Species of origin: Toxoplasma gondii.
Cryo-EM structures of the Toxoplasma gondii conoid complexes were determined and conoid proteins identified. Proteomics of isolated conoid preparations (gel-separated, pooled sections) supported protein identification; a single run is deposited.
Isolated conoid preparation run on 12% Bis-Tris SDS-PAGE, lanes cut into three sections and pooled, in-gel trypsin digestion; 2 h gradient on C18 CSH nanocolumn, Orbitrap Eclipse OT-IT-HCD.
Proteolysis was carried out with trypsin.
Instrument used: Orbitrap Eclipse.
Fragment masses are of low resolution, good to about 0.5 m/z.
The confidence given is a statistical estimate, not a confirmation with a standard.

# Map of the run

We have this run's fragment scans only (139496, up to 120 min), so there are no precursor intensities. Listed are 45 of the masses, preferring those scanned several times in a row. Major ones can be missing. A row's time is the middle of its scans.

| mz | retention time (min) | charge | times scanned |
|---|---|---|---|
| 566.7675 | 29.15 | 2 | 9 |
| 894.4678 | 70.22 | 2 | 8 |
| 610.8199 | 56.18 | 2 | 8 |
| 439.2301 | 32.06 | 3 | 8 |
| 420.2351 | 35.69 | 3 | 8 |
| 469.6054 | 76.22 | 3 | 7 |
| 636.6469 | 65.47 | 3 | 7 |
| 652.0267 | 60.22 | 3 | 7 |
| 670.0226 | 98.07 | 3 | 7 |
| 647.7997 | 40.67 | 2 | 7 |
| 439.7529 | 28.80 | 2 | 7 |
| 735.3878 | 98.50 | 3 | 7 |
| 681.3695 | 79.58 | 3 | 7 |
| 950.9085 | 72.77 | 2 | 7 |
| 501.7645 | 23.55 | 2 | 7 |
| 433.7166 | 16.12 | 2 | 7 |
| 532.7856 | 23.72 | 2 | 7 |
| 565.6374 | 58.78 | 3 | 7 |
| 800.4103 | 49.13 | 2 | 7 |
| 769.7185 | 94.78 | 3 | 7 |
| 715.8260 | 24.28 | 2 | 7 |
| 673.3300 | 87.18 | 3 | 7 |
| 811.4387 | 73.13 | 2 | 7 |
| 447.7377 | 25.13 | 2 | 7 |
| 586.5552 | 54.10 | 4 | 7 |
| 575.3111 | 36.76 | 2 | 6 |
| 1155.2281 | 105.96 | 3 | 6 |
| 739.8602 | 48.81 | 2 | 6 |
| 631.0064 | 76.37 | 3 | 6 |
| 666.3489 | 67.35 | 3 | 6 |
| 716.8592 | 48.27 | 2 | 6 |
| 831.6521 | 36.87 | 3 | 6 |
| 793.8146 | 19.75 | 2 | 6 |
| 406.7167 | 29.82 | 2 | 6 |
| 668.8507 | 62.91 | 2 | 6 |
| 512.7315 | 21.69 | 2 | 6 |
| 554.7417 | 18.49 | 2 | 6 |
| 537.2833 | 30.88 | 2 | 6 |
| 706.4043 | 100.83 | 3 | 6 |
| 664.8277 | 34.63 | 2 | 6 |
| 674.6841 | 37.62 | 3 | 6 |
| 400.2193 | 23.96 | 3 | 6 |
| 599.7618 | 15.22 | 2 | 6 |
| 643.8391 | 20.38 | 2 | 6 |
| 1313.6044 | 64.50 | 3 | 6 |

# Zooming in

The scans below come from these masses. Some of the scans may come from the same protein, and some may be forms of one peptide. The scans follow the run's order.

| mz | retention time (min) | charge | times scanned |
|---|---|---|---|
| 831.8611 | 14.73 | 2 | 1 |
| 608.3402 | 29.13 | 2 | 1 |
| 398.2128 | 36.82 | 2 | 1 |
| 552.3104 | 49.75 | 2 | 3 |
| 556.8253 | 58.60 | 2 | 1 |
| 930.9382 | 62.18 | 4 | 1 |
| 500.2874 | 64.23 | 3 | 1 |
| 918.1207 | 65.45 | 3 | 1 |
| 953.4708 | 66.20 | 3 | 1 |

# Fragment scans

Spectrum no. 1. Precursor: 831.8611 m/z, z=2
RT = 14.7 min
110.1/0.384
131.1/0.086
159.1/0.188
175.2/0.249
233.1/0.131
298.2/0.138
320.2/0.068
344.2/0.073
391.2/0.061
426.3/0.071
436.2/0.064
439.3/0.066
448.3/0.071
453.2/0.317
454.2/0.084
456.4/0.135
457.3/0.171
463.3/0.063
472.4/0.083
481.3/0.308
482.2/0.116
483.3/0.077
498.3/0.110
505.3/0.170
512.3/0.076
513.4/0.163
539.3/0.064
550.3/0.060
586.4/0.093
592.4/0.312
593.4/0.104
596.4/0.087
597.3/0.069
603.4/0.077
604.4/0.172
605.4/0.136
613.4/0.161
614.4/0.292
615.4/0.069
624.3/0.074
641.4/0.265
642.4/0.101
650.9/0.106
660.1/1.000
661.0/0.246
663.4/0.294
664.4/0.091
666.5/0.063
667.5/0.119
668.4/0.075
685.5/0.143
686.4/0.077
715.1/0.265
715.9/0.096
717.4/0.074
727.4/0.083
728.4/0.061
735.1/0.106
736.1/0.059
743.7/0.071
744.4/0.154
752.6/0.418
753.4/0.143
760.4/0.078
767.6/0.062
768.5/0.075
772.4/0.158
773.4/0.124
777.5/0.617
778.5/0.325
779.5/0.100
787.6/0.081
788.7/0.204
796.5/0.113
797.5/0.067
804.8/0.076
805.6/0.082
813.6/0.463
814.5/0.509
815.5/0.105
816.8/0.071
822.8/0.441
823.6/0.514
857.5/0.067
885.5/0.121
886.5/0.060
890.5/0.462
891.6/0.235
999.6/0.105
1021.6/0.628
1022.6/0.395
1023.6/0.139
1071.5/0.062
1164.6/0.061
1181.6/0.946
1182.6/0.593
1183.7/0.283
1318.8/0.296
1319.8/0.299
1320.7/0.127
Annotation: none made
Top candidate: not identified

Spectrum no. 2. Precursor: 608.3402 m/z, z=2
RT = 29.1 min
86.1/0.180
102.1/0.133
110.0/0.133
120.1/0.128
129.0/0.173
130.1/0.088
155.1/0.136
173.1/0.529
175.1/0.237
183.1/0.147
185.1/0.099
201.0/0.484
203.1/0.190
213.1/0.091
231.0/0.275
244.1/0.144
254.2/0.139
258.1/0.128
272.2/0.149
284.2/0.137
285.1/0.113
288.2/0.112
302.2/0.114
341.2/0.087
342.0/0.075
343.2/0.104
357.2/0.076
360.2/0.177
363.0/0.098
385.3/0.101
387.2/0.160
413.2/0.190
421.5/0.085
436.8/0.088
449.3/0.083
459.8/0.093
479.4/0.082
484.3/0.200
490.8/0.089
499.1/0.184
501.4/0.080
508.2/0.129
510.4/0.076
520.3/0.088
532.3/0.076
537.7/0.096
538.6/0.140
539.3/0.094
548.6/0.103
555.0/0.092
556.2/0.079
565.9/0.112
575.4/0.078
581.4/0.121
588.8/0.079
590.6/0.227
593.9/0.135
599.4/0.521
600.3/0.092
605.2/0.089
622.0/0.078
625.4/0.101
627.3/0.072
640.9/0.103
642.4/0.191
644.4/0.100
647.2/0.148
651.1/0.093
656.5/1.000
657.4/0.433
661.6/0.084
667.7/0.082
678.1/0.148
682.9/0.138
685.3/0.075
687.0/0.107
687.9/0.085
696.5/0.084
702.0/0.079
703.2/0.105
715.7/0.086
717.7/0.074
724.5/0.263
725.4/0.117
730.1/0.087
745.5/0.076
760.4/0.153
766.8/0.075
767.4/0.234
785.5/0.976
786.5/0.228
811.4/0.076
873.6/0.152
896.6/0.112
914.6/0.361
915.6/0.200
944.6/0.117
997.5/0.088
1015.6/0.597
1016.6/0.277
Annotation: 413.2 = y3+, 484.3 = y4+, 647.2 = y5+, 760.4 = y6+, 873.6 = y7+, 944.6 = y8+, 1015.6 = y9+, 201.0 = b2+, 272.2 = b3+, 343.2 = b4+, 129.0 = y1-H2O+, 258.1 = y2-H2O+, 183.1 = b2-H2O+, 254.2 = b3-H2O+, 785.5 = b8-H2O+, 173.1 = a2+, 244.1 = a3+, 599.4 = precursor-H2O++, 86.1 = imm L/I, 110.0 = imm H, 786.5 = b8-H2O+ iso1, 1016.6 = y9+ iso1
Top candidate: VTAAILYAHEK - 0.99
Protein: C2 domain-containing protein (TGME49_203240, S8GE76)

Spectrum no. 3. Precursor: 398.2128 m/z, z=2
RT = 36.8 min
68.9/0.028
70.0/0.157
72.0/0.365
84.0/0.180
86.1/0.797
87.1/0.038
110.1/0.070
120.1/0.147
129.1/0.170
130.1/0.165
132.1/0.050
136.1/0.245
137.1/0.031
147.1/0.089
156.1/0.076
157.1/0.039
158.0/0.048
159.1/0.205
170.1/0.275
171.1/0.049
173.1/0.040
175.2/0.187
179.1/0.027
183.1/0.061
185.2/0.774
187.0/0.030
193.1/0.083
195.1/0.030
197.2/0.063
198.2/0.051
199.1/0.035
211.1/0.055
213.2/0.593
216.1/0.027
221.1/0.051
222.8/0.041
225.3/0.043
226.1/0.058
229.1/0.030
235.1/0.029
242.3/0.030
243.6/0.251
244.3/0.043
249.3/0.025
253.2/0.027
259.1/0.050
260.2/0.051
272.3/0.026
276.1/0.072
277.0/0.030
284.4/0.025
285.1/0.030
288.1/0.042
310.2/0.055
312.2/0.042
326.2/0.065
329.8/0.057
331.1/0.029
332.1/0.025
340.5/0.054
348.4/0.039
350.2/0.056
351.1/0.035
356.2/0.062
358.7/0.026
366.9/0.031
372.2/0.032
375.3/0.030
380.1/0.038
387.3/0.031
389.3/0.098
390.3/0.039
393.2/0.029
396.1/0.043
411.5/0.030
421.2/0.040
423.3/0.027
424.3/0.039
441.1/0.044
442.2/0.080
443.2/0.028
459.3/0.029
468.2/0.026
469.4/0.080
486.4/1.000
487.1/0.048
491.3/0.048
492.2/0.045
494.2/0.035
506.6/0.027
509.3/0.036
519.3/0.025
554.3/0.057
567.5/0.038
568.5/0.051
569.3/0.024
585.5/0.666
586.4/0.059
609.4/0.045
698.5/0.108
Annotation: 147.1 = y1+, 486.4 = y4+, 243.6 = y4++, 585.5 = y5+, 129.1 = y1-H2O+, 193.1 = b2-H2O+, 423.3 = b4-H2O+, 424.3 = b4-NH3+, 84.0 = a1+, 389.3 = precursor-H2O++, 72.0 = imm V, 586.4 = y5+ iso1
Top candidate: [Gln->pyro-Glu]-QVVMAHK - 0.40; else another sequence or form - 0.60
Protein: Aurora kinase(Incomplete catalytic triad) (TGME49_318770, A0A125YZ48), if the peptide is right

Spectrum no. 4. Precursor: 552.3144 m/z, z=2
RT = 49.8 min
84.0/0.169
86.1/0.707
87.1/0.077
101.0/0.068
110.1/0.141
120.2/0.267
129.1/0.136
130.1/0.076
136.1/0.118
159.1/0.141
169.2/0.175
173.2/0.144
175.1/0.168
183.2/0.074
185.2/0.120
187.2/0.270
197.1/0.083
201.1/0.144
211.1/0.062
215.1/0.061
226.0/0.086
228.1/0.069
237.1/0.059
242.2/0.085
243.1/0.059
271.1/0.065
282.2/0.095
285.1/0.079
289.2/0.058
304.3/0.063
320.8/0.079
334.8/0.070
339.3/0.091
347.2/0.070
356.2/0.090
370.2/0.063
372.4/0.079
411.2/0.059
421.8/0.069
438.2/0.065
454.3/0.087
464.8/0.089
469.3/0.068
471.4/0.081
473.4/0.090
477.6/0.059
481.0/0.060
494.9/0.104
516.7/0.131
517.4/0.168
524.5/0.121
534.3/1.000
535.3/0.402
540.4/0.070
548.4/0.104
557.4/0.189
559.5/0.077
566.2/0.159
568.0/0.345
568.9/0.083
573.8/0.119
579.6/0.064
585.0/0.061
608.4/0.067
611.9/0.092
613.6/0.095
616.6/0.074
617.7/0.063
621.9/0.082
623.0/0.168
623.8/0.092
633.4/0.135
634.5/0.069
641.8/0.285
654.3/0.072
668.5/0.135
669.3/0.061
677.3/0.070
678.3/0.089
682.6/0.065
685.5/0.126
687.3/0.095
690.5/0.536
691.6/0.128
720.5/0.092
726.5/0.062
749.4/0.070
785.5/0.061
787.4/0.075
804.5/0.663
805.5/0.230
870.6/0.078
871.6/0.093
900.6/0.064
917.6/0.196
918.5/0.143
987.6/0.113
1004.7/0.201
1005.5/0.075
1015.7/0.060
Annotation: 175.1 = y1+, 534.3 = y4+, 633.4 = y5+, 690.5 = y6+, 804.5 = y7+, 917.6 = y8+, 1004.7 = y9+, 187.2 = b2+, 471.4 = b5+, 517.4 = y4-NH3+, 787.4 = y7-NH3+, 900.6 = y8-NH3+, 987.6 = y9-NH3+, 169.2 = b2-H2O+, 282.2 = b3-H2O+, 454.3 = b5-NH3+, 749.4 = b8-NH3+, 159.1 = a2+, 86.1 = imm L/I, 136.1 = imm Y, 535.3 = y4+ iso1, 634.5 = y5+ iso1, 691.6 = y6+ iso1, 805.5 = y7+ iso1, 918.5 = y8+ iso1, 1005.5 = y9+ iso1
Top candidate: VSLNGVPVYR - 0.99
Protein: C2 domain-containing protein (TGME49_203240, S8GE76)

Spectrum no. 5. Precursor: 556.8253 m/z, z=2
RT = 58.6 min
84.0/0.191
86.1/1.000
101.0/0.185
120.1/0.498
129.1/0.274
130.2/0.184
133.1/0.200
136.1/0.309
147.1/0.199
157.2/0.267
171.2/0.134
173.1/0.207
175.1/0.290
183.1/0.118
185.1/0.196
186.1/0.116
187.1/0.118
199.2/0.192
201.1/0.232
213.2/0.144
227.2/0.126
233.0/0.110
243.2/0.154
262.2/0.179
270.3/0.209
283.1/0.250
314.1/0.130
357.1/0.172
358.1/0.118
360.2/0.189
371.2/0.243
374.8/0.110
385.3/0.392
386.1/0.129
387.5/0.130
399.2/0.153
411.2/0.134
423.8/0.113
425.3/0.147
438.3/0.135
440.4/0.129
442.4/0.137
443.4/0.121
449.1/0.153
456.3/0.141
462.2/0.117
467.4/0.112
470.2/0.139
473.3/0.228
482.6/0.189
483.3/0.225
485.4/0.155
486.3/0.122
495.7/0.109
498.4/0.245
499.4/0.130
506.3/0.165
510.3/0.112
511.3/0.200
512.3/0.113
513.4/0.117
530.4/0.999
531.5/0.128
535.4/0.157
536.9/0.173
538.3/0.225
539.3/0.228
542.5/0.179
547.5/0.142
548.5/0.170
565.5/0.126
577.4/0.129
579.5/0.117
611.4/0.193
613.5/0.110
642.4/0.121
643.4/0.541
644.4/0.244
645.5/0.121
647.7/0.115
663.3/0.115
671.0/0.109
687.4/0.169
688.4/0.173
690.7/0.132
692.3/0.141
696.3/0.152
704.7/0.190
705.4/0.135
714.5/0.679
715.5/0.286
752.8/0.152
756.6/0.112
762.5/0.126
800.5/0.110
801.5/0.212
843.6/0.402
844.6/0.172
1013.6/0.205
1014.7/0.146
Annotation: 175.1 = y1+, 360.2 = y3+, 473.3 = y4+, 530.4 = y5+, 643.4 = y6+, 714.5 = y7+, 843.6 = y8+, 1013.6 = y10+, 157.2 = b2+, 270.3 = b3+, 399.2 = b4+, 470.2 = b5+, 456.3 = y4-NH3+, 513.4 = y5-NH3+, 129.1 = a2+, 371.2 = a4+, 86.1 = imm L/I, 531.5 = y5+ iso1, 644.4 = y6+ iso1, 715.5 = y7+ iso1, 844.6 = y8+ iso1, 1014.7 = y10+ iso1
Top candidate: VGLEALGIQGR - 0.99
Protein: Uncharacterized protein (TGME49_313700, S8GC10)

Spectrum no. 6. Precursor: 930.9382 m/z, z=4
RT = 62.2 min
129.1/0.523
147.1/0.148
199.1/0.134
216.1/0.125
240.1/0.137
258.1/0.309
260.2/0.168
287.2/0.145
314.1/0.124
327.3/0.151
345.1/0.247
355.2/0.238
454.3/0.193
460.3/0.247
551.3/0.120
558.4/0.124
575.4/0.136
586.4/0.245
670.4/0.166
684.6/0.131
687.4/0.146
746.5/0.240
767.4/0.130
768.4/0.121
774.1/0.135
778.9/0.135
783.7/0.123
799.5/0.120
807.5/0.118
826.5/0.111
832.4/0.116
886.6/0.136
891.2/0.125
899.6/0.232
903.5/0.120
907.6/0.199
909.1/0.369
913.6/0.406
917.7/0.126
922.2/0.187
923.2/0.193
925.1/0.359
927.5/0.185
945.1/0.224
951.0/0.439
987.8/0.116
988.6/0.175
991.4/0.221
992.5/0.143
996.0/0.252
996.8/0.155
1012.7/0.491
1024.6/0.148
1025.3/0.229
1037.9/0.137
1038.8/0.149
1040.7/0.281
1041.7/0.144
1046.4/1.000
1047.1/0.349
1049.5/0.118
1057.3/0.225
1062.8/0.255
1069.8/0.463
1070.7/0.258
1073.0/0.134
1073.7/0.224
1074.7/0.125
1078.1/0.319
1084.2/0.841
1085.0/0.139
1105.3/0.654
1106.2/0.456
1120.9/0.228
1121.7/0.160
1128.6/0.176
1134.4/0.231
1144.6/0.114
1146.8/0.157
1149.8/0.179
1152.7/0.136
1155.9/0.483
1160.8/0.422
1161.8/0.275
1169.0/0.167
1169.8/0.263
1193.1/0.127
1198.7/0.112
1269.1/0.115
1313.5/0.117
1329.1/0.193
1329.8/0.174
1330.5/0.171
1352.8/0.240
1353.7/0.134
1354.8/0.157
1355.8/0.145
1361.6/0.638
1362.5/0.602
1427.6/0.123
Annotation: 147.1 = y1+, 260.2 = y2+, 460.3 = y4+, 575.4 = y5+, 1152.7 = y10+, 1354.8 = y12+, 746.5 = y13++, 996.0 = y17++, 1069.8 = y18++, 1105.3 = y19++, 1169.0 = y20++, 1269.1 = y22++, 1361.6 = y24++, 258.1 = b3+, 345.1 = b4+, 586.4 = b6+, 240.1 = b3-H2O+, 129.1 = b2+ or y1-H2O+, 558.4 = y5-NH3+ or a6+, 687.4 = b7+ or y6-NH3+, 1355.8 = y12+ iso1
Top candidate: GAESQLTGQKPSSLQAFENQQHSDEATM[Oxidation]EDSLLK - 0.99
Protein: C2 domain-containing protein (TGME49_203240, S8GE76)

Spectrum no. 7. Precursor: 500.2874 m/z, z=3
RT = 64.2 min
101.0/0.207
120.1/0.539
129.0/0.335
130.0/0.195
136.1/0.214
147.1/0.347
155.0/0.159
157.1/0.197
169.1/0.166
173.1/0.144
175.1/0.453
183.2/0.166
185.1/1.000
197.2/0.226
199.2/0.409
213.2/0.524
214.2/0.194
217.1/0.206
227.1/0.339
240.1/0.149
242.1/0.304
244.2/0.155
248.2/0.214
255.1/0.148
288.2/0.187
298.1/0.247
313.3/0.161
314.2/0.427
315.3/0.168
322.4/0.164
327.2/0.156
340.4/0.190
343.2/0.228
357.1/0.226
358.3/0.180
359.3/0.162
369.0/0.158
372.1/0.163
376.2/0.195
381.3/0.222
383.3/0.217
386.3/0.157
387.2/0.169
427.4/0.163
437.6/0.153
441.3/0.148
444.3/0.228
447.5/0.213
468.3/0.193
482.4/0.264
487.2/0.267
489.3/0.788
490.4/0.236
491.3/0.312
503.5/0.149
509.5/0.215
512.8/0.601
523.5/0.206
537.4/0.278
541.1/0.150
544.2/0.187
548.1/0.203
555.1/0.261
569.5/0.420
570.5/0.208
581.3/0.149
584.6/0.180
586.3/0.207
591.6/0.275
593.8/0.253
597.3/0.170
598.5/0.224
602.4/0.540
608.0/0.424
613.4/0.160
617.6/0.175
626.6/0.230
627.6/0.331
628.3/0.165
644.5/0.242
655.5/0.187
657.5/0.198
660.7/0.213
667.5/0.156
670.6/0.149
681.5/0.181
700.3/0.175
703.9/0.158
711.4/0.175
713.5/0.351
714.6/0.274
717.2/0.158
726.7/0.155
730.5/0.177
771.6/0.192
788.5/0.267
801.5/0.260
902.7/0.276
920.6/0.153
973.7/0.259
Annotation: 147.1 = y1+, 248.2 = y2+, 376.2 = y3+, 489.3 = y4+, 602.4 = y5+, 730.5 = y6+, 801.5 = y7+, 487.2 = y9++, 213.2 = b2+, 597.3 = b6+, 626.6 = b12++, 129.0 = y1-H2O+, 185.1 = a2+, 490.4 = y4+ iso1
Top candidate: LVSPEATAQLLQTK - 0.99
Protein: C2 domain-containing protein (TGME49_203240, S8GE76)

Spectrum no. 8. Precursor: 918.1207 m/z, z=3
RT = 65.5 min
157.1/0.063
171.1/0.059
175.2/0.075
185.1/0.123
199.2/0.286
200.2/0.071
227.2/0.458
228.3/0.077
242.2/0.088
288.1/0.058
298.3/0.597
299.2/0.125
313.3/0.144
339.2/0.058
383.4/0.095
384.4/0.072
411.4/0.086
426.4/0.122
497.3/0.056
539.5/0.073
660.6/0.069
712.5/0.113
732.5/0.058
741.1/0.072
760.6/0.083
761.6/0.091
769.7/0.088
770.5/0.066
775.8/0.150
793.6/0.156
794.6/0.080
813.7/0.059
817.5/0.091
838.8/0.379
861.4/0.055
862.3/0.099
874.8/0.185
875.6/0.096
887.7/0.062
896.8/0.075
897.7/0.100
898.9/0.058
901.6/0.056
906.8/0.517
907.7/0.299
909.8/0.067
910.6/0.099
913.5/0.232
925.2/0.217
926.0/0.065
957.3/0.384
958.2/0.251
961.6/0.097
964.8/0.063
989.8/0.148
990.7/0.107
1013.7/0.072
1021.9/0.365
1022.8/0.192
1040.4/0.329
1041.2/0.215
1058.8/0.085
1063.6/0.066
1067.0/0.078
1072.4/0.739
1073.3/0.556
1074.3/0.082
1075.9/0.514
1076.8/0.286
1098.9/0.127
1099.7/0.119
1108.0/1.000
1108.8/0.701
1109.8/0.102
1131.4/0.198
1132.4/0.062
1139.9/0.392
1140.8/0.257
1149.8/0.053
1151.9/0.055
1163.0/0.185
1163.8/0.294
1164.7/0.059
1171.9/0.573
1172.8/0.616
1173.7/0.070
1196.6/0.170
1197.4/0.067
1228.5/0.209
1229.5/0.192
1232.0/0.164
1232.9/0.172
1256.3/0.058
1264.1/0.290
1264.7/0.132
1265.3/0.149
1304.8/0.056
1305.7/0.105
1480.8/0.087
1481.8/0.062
Annotation: 175.2 = y1+, 732.5 = y7+, 861.4 = y8+, 793.6 = y13++, 906.8 = y15++, 957.3 = y16++, 1021.9 = y17++, 1072.4 = y18++, 1108.0 = y19++, 1171.9 = y20++, 1228.5 = y21++, 1264.1 = y22++, 227.2 = b2+, 298.3 = b3+, 411.4 = b4+, 539.5 = b5+, 1131.4 = b19++, 157.1 = y1-H2O+, 199.2 = a2+, 383.4 = a4+
Top candidate: LLALQATETPEYREM[Oxidation]EEQLSAASR - 0.99
Protein: Rhoptry protein ROP7 (ROP7, A0A125YN32)

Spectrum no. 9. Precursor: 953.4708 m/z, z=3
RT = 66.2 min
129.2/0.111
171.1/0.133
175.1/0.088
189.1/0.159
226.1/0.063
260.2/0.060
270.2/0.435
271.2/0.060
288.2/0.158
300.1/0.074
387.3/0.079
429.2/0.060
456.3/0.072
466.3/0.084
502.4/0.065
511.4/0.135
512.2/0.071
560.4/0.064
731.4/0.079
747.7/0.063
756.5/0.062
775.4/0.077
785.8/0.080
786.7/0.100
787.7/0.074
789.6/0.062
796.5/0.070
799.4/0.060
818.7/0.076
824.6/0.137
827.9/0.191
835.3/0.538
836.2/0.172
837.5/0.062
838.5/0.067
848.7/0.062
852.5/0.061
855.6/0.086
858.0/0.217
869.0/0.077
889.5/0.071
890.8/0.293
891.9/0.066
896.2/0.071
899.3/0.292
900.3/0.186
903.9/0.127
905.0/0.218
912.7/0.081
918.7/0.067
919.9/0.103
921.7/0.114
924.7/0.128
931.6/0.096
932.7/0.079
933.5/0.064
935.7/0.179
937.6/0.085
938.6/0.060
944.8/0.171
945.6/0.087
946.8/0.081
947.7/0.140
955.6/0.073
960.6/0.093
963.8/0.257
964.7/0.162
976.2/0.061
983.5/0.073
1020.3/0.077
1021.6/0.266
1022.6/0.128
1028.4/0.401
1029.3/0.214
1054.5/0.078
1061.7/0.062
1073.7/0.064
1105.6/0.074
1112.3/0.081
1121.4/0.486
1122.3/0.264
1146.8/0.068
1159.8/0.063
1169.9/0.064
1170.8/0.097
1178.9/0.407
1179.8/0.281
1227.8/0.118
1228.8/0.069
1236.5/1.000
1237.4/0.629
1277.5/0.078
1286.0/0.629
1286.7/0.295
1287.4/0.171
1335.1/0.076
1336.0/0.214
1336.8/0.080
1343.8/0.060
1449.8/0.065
Annotation: 175.1 = y1+, 796.5 = y7+, 1021.6 = y9+, 511.4 = y9++, 786.7 = y14++, 835.3 = y15++, 899.3 = y16++, 963.8 = y17++, 1028.4 = y18++, 1121.4 = y19++, 1178.9 = y20++, 1236.5 = y21++, 824.6 = y21+++, 1286.0 = y22++, 1335.1 = y23++, 189.1 = b2+, 288.2 = b3+, 387.3 = b4+, 1286.7 = b11+, 171.1 = b2-H2O+, 270.2 = b3-H2O+, 260.2 = a3+, 775.4 = a7+, 890.8 = y23+++ or y16-NH3++, 1022.6 = y9+ iso1
Top candidate: STVVDDWEEKPRPALLPQGYSC[Carbamidomethyl]GPR selected as M+1 - 0.98
Protein: C2 domain-containing protein (TGME49_203240, S8GE76)

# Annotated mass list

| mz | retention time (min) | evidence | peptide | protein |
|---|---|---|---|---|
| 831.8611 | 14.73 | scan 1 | unlabelled | - |
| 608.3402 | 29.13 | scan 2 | VTAAILYAHEK | C2 domain-containing protein (S8GE76) |
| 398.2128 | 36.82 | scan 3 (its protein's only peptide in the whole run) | [Gln->pyro-Glu]-QVVMAHK (only a guess) | Aurora kinase(Incomplete catalytic triad) (A0A125YZ48), if the peptide is right (rests on one peptide) |
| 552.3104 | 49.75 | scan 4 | VSLNGVPVYR | C2 domain-containing protein (S8GE76) |
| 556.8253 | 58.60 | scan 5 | VGLEALGIQGR | Uncharacterized protein (S8GC10) |
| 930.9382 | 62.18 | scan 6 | GAESQLTGQKPSSLQAFENQQHSDEATM[Oxidation]EDSLLK | C2 domain-containing protein (S8GE76) |
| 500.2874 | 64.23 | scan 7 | LVSPEATAQLLQTK | C2 domain-containing protein (S8GE76) |
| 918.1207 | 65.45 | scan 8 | LLALQATETPEYREM[Oxidation]EEQLSAASR | ROP7 |
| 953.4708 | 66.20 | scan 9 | STVVDDWEEKPRPALLPQGYSC[Carbamidomethyl]GPR selected as M+1 | C2 domain-containing protein (S8GE76) |

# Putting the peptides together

- Scans 2, 4, 6, 7 and 9: 5 peptides of C2 domain-containing protein (TGME49_203240, S8GE76). These scans cover residues 153-162, 280-293, 395-419, 586-619 and 644-654 of its 739 residues.